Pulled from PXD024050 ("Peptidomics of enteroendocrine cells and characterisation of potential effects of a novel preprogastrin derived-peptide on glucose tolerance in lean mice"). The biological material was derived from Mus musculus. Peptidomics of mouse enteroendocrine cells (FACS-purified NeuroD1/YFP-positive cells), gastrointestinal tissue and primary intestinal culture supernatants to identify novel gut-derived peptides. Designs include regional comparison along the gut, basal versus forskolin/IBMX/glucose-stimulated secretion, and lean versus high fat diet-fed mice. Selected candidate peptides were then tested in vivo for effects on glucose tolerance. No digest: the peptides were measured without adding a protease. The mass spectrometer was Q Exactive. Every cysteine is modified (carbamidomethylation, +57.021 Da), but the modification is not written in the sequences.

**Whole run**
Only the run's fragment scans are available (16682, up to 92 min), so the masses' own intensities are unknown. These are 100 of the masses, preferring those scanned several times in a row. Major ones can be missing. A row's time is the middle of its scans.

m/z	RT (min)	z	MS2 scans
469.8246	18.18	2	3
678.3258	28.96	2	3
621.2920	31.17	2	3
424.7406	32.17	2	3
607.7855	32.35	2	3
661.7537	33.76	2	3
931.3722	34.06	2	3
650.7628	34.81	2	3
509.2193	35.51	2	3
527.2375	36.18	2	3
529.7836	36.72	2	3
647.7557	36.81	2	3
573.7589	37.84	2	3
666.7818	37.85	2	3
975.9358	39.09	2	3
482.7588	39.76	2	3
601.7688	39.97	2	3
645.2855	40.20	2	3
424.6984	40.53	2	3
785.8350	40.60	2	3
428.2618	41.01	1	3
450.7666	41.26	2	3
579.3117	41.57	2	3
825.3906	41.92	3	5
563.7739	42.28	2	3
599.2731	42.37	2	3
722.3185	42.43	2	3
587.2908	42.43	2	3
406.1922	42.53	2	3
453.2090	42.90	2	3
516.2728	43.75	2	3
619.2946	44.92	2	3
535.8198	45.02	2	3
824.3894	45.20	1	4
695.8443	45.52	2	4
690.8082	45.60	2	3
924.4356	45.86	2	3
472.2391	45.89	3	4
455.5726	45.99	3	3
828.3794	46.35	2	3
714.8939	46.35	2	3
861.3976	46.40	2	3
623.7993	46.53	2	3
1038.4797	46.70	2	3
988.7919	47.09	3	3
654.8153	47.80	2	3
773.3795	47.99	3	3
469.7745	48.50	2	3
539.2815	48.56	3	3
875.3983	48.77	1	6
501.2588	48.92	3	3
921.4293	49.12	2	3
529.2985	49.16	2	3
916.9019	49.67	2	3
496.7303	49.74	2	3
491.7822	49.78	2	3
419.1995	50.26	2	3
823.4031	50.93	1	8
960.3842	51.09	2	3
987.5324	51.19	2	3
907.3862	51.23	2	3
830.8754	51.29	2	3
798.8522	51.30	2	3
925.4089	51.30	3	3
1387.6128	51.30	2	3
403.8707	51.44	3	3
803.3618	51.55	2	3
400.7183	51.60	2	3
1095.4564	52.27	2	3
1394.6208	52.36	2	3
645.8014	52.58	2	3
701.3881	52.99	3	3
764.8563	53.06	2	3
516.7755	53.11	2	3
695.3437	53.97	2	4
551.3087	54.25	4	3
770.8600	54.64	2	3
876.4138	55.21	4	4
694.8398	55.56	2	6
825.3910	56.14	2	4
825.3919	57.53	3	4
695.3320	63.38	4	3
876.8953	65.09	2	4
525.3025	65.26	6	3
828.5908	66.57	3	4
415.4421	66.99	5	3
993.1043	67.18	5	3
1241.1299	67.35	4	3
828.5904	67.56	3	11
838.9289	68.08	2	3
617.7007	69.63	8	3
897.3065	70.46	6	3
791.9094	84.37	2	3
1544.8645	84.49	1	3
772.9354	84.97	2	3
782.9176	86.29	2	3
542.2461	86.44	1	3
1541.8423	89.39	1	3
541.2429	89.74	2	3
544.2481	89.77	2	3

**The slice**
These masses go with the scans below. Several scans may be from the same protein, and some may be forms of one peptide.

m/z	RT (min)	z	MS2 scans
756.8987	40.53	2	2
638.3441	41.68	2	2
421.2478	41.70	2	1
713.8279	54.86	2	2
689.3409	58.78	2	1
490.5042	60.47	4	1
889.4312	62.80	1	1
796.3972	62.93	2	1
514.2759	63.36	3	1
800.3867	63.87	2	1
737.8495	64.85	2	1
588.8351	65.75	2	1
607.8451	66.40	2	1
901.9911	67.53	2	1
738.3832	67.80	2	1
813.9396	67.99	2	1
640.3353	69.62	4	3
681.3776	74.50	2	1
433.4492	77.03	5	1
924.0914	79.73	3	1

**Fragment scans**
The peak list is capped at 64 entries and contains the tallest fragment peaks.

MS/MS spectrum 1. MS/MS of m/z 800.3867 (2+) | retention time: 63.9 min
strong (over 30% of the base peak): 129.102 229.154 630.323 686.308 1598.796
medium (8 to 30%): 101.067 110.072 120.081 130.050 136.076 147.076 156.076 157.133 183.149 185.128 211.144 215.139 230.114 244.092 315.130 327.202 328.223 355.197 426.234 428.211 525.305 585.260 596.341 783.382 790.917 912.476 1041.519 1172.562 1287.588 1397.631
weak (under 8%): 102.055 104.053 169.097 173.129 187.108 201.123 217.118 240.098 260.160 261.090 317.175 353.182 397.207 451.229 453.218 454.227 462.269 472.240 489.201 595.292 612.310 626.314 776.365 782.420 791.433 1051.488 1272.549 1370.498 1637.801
Rank 1: LAQDMELLTGTEAAH (prob. 0.99)
Protein: Microtubule-associated protein 4 (Map4, P27546)
Fragment annotation: {"686.31": "y7", "156.08": "y1", "585.26": "y6", "912.48": "y9", "110.07": "imm H", "1041.52": "y10", "328.22": "int LLT", "185.13": "b2", "1287.59": "y12", "1397.63": "y13-H2O", "1172.56": "y11", "157.13": "a2", "428.21": "b4", "315.13": "int AQD", "102.06": "imm E", "104.05": "imm M", "489.20": "int DMEL"}

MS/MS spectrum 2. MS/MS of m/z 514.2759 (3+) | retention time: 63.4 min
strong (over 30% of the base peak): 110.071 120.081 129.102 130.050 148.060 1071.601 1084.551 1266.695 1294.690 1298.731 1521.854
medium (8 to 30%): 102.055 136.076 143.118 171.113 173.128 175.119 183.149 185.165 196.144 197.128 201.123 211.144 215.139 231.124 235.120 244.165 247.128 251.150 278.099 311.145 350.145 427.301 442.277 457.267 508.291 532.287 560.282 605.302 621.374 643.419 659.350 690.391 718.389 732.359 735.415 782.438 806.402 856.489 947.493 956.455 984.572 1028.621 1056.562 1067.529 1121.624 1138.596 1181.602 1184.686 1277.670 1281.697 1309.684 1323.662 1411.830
Rank 1: KHLEINPDHPIVE (prob. 0.99)
Protein: Heat shock protein HSP 90-beta (Hsp90ab1, P11499)
Fragment annotation: {"148.06": "y1", "1084.55": "b9", "1266.70": "a11", "110.07": "imm H", "130.05": "y1-H2O", "1294.69": "b11", "102.06": "imm E", "1181.60": "b10", "947.49": "b8", "247.13": "y2", "718.39": "b6-NH3", "350.15": "int PDH", "1056.56": "a9", "735.42": "b6", "1067.53": "b9-NH3", "621.37": "b5", "806.40": "y7", "560.28": "int PDHPI", "659.35": "int PDHPIV", "457.27": "y4", "508.29": "b4", "1277.67": "b11-NH3"}

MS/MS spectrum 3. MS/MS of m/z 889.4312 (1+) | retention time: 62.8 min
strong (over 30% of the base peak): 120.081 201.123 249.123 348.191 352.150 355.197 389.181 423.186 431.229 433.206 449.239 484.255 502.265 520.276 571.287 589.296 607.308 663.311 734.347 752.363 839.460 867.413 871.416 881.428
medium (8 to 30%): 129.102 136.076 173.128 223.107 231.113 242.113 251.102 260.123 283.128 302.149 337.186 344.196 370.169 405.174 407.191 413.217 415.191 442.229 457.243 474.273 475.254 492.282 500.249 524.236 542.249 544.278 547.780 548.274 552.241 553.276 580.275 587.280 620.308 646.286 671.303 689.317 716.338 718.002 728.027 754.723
Rank 1: SLFTASYT (prob. 0.98)
Protein: Fructose-bisphosphate aldolase B (Aldob, Q91Y97)
Fragment annotation: {"502.27": "b5-H2O", "589.30": "b6-H2O", "431.23": "b4-H2O", "201.12": "b2", "120.08": "imm F", "348.19": "b3", "449.24": "b4", "520.28": "b5", "871.42": "precursor-H2O", "752.36": "b7-H2O", "352.15": "y3-H2O", "607.31": "b6", "423.19": "y4-H2O", "136.08": "imm Y", "524.24": "y5-H2O", "542.25": "y5", "283.13": "y2", "242.11": "int TAS-H2O", "407.19": "int FTAS", "671.30": "y6-H2O", "260.12": "int TAS", "173.13": "a2", "492.28": "a5", "689.32": "y6"}

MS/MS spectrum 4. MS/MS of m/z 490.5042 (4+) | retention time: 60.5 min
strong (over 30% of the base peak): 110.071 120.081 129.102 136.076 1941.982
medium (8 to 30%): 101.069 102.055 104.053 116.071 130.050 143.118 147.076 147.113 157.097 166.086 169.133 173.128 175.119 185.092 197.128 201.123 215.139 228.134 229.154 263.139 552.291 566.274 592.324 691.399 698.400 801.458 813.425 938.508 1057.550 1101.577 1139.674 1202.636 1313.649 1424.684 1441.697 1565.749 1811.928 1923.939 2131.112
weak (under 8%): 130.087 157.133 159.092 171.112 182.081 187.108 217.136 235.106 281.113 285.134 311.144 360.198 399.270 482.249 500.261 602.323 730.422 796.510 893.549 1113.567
Rank 1: KEELEQTYHAKLENAR (prob. 0.99)
Protein: Lamin-B1 (Lmnb1, P14733)
Fragment annotation: {"110.07": "imm H", "136.08": "imm Y", "938.51": "y8", "801.46": "y7", "102.06": "imm E", "1313.65": "y11-NH3", "1202.64": "y10", "175.12": "y1", "1101.58": "y9", "185.09": "b3-H2O++", "730.42": "y6", "602.32": "y5", "360.20": "y3", "500.26": "int YHAK"}

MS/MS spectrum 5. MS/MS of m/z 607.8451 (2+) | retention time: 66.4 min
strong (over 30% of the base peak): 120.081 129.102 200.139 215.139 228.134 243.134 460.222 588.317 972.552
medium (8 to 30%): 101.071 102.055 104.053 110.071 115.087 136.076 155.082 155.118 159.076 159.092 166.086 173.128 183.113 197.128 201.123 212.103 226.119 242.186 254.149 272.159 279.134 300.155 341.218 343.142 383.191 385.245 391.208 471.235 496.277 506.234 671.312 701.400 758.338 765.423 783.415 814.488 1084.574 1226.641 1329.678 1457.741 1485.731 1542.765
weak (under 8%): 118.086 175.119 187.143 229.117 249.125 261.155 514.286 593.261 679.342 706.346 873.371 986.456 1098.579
Rank 1: LEGTLLKPNMV (prob. 0.99)
Protein: Fructose-bisphosphate aldolase B (Aldob, Q91Y97) (or a close relative)
Fragment annotation: {"215.14": "a2", "243.13": "b2", "460.22": "y4", "588.32": "y5", "972.55": "y9", "102.06": "imm E", "701.40": "y6", "272.16": "a3", "104.05": "imm M", "383.19": "b4-H2O", "385.25": "int GTLL", "343.14": "int PNM", "1084.57": "y10-NH3", "496.28": "b5-H2O", "471.24": "int KPNM", "300.16": "b3", "814.49": "y7", "249.13": "y2", "118.09": "y1", "514.29": "b5"}

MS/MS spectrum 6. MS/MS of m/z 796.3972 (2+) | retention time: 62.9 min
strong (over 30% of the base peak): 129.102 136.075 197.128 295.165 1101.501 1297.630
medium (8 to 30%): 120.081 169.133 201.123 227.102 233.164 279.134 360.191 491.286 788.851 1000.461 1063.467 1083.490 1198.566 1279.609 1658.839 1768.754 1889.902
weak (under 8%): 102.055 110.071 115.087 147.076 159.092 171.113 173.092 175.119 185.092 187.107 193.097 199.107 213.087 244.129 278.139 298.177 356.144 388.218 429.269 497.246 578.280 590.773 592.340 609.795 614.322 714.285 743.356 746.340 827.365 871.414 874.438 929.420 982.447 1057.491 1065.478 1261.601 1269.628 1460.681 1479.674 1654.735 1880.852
Rank 1: ATKSPEEGAETPVYL (prob. 0.99)
Protein: Carbonyl reductase [NADPH] 1 (Cbr1, P48758)
Fragment annotation: {"136.08": "imm Y", "295.17": "y2", "1297.63": "b13", "197.13": "int PV", "1101.50": "b11", "169.13": "int PV-CO", "491.29": "y4", "1083.49": "b11-H2O", "360.19": "int PVY", "1279.61": "b13-H2O", "1000.46": "b10", "227.10": "int PE", "1198.57": "b12", "388.22": "b4", "1269.63": "a13", "356.14": "int PEE", "871.41": "b9", "743.36": "b7", "199.11": "int TP", "298.18": "int TPV", "102.06": "imm E", "1460.68": "b14", "592.34": "y5", "185.09": "int SP", "982.45": "b10-H2O", "171.11": "int TP-CO", "590.77": "b12-H2O++", "614.32": "b6", "173.09": "b2"}

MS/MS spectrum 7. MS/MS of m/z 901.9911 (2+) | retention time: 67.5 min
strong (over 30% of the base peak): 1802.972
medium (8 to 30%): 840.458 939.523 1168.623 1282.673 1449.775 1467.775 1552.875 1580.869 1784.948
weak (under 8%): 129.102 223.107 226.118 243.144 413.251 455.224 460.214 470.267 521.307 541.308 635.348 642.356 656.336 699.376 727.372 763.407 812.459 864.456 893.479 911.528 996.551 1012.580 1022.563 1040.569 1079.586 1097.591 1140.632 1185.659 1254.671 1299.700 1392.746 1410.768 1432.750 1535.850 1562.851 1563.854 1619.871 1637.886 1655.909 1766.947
Rank 1: [Acetyl]-SSSRPVALVTGANKGIGF (prob. 0.99)
Protein: Carbonyl reductase [NADPH] 1 (Cbr1, P48758)
Fragment annotation: {"1802.97": "precursor", "1467.78": "b15", "1449.78": "b15-H2O", "1580.87": "b16", "939.52": "b9", "1282.67": "b13", "1552.88": "a16", "1168.62": "b12", "840.46": "b8", "1040.57": "b10", "1410.77": "b14", "460.21": "b4", "911.53": "a9", "727.37": "b7", "1140.63": "a12", "1079.59": "b11-H2O", "521.31": "y5", "1097.59": "b11", "243.14": "int NK", "1022.56": "b10-H2O", "656.34": "b6", "864.46": "y9", "893.48": "precursor-NH3++", "1637.89": "b17", "1655.91": "y17-H2O", "1392.75": "b14-H2O", "1254.67": "a13", "223.11": "y2", "699.38": "a7", "812.46": "a8", "470.27": "b9++", "763.41": "y8", "1619.87": "b17-H2O", "635.35": "y6", "1563.85": "b16-NH3", "1012.58": "a10", "413.25": "int NKGI", "1562.85": "b16-H2O"}

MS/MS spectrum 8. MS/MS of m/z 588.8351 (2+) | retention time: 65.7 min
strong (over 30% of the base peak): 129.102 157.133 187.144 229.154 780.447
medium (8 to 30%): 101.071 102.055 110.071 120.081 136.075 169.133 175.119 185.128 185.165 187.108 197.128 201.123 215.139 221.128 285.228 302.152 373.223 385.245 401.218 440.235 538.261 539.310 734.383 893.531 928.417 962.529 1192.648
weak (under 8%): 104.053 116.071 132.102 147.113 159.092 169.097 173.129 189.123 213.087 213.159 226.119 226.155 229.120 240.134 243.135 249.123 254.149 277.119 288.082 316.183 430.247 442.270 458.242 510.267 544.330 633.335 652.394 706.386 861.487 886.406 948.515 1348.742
Rank 1: TITAEVHPVPL (prob. 0.90)
Protein: Harmonin (Ush1c, Q9ES64)
Fragment annotation: {"187.14": "a2", "229.15": "y2", "962.53": "y9", "110.07": "imm H", "215.14": "b2", "734.38": "b7-H2O", "197.13": "b2-H2O", "102.06": "imm E", "316.18": "b3", "132.10": "y1", "948.52": "b9", "861.49": "y8"}

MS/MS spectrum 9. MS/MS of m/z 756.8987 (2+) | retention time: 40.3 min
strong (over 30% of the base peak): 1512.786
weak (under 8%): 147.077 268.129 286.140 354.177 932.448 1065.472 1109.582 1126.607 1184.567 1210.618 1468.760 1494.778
Rank 1: [Acetyl]-ATATPVQQQRAGSR (prob. 0.60)
Protein: Lamin-B1 (Lmnb1, P14733), if the peptide is right
Fragment annotation: {"1512.79": "precursor", "1109.58": "y10-NH3", "1126.61": "y10", "286.14": "b3", "268.13": "b3-H2O", "1210.62": "y11-NH3"}

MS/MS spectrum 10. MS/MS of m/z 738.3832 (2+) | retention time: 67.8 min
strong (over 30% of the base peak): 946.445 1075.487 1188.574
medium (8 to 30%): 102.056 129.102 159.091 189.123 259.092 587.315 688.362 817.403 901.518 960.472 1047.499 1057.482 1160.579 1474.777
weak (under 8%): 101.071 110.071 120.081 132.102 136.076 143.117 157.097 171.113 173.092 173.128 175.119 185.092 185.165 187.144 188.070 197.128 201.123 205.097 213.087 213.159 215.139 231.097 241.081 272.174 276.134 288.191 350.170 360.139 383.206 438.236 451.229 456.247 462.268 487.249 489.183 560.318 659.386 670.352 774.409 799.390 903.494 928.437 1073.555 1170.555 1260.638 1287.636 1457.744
Rank 1: RSETITEEELVGL (prob. 0.99)
Protein: Carbonyl reductase [NADPH] 1 (Cbr1, P48758)
Fragment annotation: {"1075.49": "b9", "1188.57": "b10", "946.45": "b8", "129.10": "int VG-CO", "817.40": "b7", "587.32": "b5", "102.06": "imm E", "259.09": "int EE", "1047.50": "a9", "189.12": "y2", "1160.58": "a10", "688.36": "b6", "1057.48": "b9-H2O", "799.39": "b7-H2O", "157.10": "int VG", "132.10": "y1", "288.19": "y3", "215.14": "int TI", "185.17": "int LV-CO", "187.14": "int TI-CO", "1287.64": "b11", "670.35": "b6-H2O", "928.44": "b8-H2O", "241.08": "int EE-H2O", "1170.56": "b10-H2O", "213.16": "int LV", "360.14": "int TEE", "489.18": "int TEEE", "197.13": "int TI-H2O", "213.09": "int ET-H2O", "171.11": "y2-H2O", "231.10": "int ET"}

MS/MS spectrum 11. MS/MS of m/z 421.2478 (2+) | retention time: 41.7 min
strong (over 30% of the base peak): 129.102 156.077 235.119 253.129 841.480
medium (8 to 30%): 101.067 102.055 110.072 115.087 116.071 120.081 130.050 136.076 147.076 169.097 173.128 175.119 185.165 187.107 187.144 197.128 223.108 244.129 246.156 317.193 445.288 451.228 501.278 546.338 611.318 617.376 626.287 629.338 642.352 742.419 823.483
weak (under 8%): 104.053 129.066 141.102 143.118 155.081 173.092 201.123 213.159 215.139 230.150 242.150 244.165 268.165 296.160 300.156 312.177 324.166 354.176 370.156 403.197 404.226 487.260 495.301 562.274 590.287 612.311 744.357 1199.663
Rank 1: no peptide assigned

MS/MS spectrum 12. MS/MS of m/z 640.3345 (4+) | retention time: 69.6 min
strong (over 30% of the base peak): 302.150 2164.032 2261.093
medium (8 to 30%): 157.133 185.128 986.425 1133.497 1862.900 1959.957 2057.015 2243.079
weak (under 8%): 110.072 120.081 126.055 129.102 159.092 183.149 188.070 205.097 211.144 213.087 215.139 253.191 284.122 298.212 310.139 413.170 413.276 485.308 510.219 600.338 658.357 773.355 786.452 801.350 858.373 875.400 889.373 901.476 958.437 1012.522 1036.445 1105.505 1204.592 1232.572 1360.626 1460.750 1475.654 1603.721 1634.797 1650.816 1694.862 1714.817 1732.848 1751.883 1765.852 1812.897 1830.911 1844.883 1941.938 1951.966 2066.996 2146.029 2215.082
Rank 1: ALLPPDAEGPHGQFVQDKKVEPW (prob. 0.99)
Protein: Carbonyl reductase [NADPH] 1 (Cbr1, P48758)
Fragment annotation: {"2261.09": "y20", "2164.03": "y19", "302.15": "y2", "185.13": "b2", "157.13": "a2", "2243.08": "y20-H2O", "205.10": "y1", "1951.97": "y17", "1751.88": "y15", "183.15": "int LP-CO", "2067.00": "y18", "2146.03": "y19-H2O", "211.14": "int LP", "298.21": "b3", "786.45": "y6", "1460.75": "y12", "120.08": "imm F", "213.09": "int PD", "159.09": "imm W", "510.22": "int PPDAE", "110.07": "imm H", "485.31": "int KKVE", "310.14": "int PPD", "284.12": "int PDA", "901.48": "y7", "658.36": "y5", "1694.86": "y14"}

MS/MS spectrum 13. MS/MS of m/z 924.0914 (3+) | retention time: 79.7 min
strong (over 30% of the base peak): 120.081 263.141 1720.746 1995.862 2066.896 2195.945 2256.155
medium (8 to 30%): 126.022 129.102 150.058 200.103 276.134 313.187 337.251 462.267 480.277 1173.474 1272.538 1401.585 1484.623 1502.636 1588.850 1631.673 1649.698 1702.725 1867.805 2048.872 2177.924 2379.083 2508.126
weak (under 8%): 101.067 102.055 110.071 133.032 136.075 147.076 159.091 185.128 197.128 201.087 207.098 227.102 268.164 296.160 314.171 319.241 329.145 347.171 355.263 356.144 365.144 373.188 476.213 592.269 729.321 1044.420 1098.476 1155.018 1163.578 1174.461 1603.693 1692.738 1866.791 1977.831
Rank 1: EPEVHHGEEEVETFAFQAEIAQLM (prob. 0.40) / PEEVHHGEEEVETFAFQAEIAQLM (prob. 0.35)
Fragment annotation, taking the likeliest candidate: {"1720.75": "b15", "2195.95": "b19", "2066.90": "b18", "1995.86": "b17", "120.08": "imm F", "263.14": "y2", "1867.81": "b16", "1401.59": "b12", "1484.62": "b13-H2O", "1173.47": "b10", "1649.70": "b14", "150.06": "y1", "1272.54": "b11", "1502.64": "b13", "200.10": "int QA", "1702.73": "b15-H2O", "276.13": "int FQ", "2177.92": "b19-H2O", "2508.13": "b22", "313.19": "int IAQ", "2048.87": "b18-H2O", "102.06": "a1", "201.09": "int AE", "329.15": "int QAE", "110.07": "imm H", "347.17": "int AFQ", "1098.48": "b19++", "185.13": "int IA", "729.32": "b6", "1155.02": "b20++", "373.19": "y3-H2O", "356.14": "b3", "476.21": "int FQAE", "1692.74": "a15", "592.27": "b5", "227.10": "b2", "314.17": "int AEI", "296.16": "int AEI-H2O"}

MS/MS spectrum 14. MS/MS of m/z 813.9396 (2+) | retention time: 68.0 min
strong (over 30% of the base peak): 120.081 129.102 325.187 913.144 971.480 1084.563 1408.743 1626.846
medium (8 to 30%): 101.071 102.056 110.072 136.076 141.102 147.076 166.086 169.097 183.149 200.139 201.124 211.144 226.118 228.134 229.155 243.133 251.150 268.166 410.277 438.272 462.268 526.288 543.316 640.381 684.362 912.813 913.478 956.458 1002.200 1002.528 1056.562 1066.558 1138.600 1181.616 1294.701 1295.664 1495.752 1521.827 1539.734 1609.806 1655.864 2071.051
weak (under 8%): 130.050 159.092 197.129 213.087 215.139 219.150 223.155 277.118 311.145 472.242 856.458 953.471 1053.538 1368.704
Rank 1: IRGVVDSEDLPLNIS (prob. 0.95)
Protein: Heat shock protein HSP 90-beta (Hsp90ab1, P11499) (or a close relative)
Fragment annotation: {"1084.56": "b10", "971.48": "b9", "325.19": "int PLN", "1408.74": "b13", "1521.83": "b14", "640.38": "b6", "543.32": "y5", "438.27": "int LPLN", "1181.62": "b11", "1294.70": "b12", "1066.56": "b10-H2O", "526.29": "y5-NH3", "102.06": "imm E", "1056.56": "a10", "201.12": "y2-H2O", "953.47": "b9-H2O", "856.46": "b8"}

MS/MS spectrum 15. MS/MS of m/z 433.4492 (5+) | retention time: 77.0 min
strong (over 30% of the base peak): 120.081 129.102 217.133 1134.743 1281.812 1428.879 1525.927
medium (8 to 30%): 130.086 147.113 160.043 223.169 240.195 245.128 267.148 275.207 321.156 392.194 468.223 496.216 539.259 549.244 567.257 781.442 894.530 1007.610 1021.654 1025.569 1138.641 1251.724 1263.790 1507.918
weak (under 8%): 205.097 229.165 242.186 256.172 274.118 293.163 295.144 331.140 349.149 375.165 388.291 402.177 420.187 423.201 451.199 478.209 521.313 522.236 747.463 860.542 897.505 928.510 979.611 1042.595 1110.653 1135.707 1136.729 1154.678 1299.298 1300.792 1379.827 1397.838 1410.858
Rank 1: FGSGFAAPFFIVRHQLLKK (prob. 0.99)
Protein: Cytochrome c oxidase subunit 7C, mitochondrial (Cox7c, P17665)
Fragment annotation: {"1281.81": "y10", "1525.93": "y12", "1428.88": "y11", "120.08": "imm F", "217.13": "int PF-CO", "129.10": "y1-H2O", "1134.74": "y9", "549.24": "b6-H2O", "245.13": "int PF", "1021.65": "y8", "147.11": "y1", "567.26": "b6", "496.22": "b5", "275.21": "y2", "130.09": "y1-NH3", "392.19": "int PFF", "468.22": "a5", "539.26": "a6", "267.15": "int FF-CO", "321.16": "a4", "349.15": "b4", "478.21": "b5-H2O", "242.19": "int LK", "331.14": "b4-H2O", "205.10": "b2", "295.14": "int FF", "274.12": "b3-H2O", "388.29": "y3"}

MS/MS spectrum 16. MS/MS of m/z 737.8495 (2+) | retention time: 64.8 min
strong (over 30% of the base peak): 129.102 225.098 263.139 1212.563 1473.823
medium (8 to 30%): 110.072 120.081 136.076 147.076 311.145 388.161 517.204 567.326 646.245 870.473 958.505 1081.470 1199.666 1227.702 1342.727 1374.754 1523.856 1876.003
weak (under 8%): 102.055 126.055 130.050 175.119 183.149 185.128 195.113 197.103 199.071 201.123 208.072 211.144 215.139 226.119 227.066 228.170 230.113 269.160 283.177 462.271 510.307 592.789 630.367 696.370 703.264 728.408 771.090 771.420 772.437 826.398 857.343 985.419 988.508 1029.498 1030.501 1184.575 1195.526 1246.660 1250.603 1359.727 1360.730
Rank 1: SHYEEGPGKNLPF (prob. 0.99)
Protein: Cytochrome c oxidase subunit 7C, mitochondrial (Cox7c, P17665)
Fragment annotation: {"263.14": "y2", "225.10": "b2", "1212.56": "b11", "110.07": "imm H", "388.16": "b3", "120.08": "imm F", "136.08": "imm Y", "1081.47": "b10-H2O", "958.51": "y9", "517.20": "b4", "646.25": "b5", "703.26": "b6", "1250.60": "y11", "510.31": "int PGKNL", "857.34": "b8", "1184.58": "a11", "102.06": "imm E", "183.15": "int LP-CO", "197.10": "a2", "283.18": "int PGK", "211.14": "int LP", "772.44": "y7", "1195.53": "b11-NH3"}

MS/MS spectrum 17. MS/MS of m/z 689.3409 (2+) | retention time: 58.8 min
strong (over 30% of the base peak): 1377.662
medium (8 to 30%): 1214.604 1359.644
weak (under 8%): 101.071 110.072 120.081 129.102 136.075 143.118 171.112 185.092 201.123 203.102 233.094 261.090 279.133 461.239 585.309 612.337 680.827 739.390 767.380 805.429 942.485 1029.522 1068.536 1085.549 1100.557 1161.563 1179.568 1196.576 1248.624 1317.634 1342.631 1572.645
Rank 1: EMASHLRRSQY (prob. 0.90)
Protein: Profilin-1 (Pfn1, P62962)
Fragment annotation: {"1377.66": "precursor", "1248.62": "y10", "1196.58": "b10", "1179.57": "b10-NH3", "680.83": "precursor-NH3++", "1029.52": "y8-NH3", "942.49": "y7-NH3", "1100.56": "y9-NH3", "110.07": "imm H", "136.08": "imm Y", "805.43": "y6-NH3", "1068.54": "b9", "233.09": "a2", "261.09": "b2", "101.07": "imm Q"}

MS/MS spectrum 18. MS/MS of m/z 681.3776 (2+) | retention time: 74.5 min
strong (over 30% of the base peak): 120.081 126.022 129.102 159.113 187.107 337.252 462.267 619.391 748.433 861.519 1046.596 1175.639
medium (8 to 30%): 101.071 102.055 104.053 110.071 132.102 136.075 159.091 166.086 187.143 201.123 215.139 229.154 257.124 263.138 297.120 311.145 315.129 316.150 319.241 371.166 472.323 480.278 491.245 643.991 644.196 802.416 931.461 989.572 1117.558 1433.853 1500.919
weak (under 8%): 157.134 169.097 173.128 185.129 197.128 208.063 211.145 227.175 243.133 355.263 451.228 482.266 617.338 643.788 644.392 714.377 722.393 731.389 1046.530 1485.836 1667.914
Rank 1: SVEGQLEFRALL (prob. 0.99)
Protein: Heat shock protein HSP 90-beta (Hsp90ab1, P11499) (or a close relative)
Fragment annotation: {"159.11": "a2", "1046.60": "y9", "861.52": "y7", "187.11": "b2", "748.43": "y6", "1175.64": "y10", "120.08": "imm F", "619.39": "y5", "297.12": "int EGQ-H2O", "1117.56": "b10", "989.57": "y8", "472.32": "y4", "101.07": "imm Q", "102.06": "imm E", "132.10": "y1", "215.14": "int LE-CO", "316.15": "b3", "315.13": "int EGQ", "169.10": "b2-H2O", "243.13": "int LE", "185.13": "int AL", "157.13": "int AL-CO", "1046.53": "b9", "227.18": "y2-H2O"}

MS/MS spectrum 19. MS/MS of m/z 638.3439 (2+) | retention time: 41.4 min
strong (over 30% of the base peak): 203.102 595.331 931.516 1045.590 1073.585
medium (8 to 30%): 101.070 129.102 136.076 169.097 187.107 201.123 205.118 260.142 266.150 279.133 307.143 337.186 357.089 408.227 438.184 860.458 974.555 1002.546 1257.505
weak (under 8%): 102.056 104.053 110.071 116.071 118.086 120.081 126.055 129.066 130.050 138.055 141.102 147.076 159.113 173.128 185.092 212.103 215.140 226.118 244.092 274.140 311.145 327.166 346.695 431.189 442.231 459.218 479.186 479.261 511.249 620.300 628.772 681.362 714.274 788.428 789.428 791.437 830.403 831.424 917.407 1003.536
Rank 1: RAPAAQPPAAAAPS (prob. 0.99)
Protein: Coiled-coil-helix-coiled-coil-helix domain-containing protein 2 (Chchd2, Q9D1L0)
Fragment annotation: {"203.10": "y2", "1073.59": "b12", "1045.59": "a12", "595.33": "b6", "931.52": "b10", "1002.55": "b11", "337.19": "int PPAA", "974.56": "a11", "101.07": "imm Q", "169.10": "int AP", "408.23": "int PPAAA", "266.15": "int PPA", "185.09": "y2-H2O", "789.43": "b8", "346.70": "b7++", "479.26": "int PPAAAA", "226.12": "int QP", "274.14": "y3", "681.36": "y8", "141.10": "int AP-CO", "327.17": "y4-H2O"}

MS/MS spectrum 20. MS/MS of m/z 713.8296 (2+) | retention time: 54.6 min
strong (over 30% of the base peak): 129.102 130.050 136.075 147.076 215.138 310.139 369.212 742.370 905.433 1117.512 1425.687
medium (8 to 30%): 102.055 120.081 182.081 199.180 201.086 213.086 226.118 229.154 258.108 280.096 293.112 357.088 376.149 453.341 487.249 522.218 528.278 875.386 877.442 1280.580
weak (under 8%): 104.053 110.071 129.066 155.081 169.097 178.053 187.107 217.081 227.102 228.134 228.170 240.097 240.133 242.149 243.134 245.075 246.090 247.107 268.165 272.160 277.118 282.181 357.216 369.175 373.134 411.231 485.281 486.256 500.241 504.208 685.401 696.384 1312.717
Rank 1: LEERVDYPDYQ (prob. 0.99)
Protein: Microtubule-associated protein 4 (Map4, P27546)
Fragment annotation: {"1117.51": "b9", "742.37": "b6", "147.08": "y1", "905.43": "b7", "136.08": "imm Y", "310.14": "y2", "215.14": "a2", "130.05": "y1-NH3", "522.22": "y4", "213.09": "int PD", "1280.58": "b10", "293.11": "y2-NH3", "376.15": "int DYP", "102.06": "imm E", "877.44": "a7", "528.28": "b4", "500.24": "int ERVD", "243.13": "b2", "504.21": "y4-H2O", "129.07": "y1-H2O"}

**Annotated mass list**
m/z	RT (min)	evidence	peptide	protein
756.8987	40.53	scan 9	[Acetyl]-ATATPVQQQRAGSR (uncertain)	Lmnb1, if the peptide is right
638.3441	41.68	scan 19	RAPAAQPPAAAAPS	Chchd2
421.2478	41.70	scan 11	unknown	-
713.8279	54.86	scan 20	LEERVDYPDYQ	Map4
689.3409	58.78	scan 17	EMASHLRRSQY	Pfn1
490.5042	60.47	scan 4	KEELEQTYHAKLENAR	Lmnb1
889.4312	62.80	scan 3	SLFTASYT	Aldob
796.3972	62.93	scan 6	ATKSPEEGAETPVYL	Cbr1
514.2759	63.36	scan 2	KHLEINPDHPIVE	Hsp90ab1
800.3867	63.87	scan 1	LAQDMELLTGTEAAH	Map4
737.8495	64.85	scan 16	SHYEEGPGKNLPF	Cox7c
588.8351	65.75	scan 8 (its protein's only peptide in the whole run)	TITAEVHPVPL	Ush1c (rests on one peptide)
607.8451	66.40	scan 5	LEGTLLKPNMV	Aldob (or a close relative)
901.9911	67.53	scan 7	[Acetyl]-SSSRPVALVTGANKGIGF	Cbr1
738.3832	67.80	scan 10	RSETITEEELVGL	Cbr1
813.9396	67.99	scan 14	IRGVVDSEDLPLNIS	Hsp90ab1 (or a close relative)
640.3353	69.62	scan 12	ALLPPDAEGPHGQFVQDKKVEPW	Cbr1
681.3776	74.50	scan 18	SVEGQLEFRALL	Hsp90ab1 (or a close relative)
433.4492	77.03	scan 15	FGSGFAAPFFIVRHQLLKK	Cox7c
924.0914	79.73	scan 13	EPEVHHGEEEVETFAFQAEIAQLM (only a guess)	-

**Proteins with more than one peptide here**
- Scans 1 and 20: 2 peptides of Microtubule-associated protein 4 (Map4, P27546). These scans cover residues 104-114 and 297-311 of its 1125 residues.
- Scans 2, 14 and 18: 3 peptides of Heat shock protein HSP 90-beta (Hsp90ab1, P11499). These scans cover residues 322-333, 377-391 and 624-636 of its 724 residues. 2 of the peptides could also come from a close relative.
- Scans 3 and 5: 2 peptides of Fructose-bisphosphate aldolase B (Aldob, Q91Y97). These scans cover residues 224-234 and 356-363 of its 364 residues. 1 of the peptides could also come from a close relative.
- Scans 6, 7, 10 and 12: 4 peptides of Carbonyl reductase [NADPH] 1 (Cbr1, P48758). These scans cover residues 2-19, 159-171 and 240-277 of its 277 residues.
- Scans 15 and 16: 2 peptides of Cytochrome c oxidase subunit 7C, mitochondrial (Cox7c, P17665). These scans cover residues 17-29 and 45-63 of its 63 residues.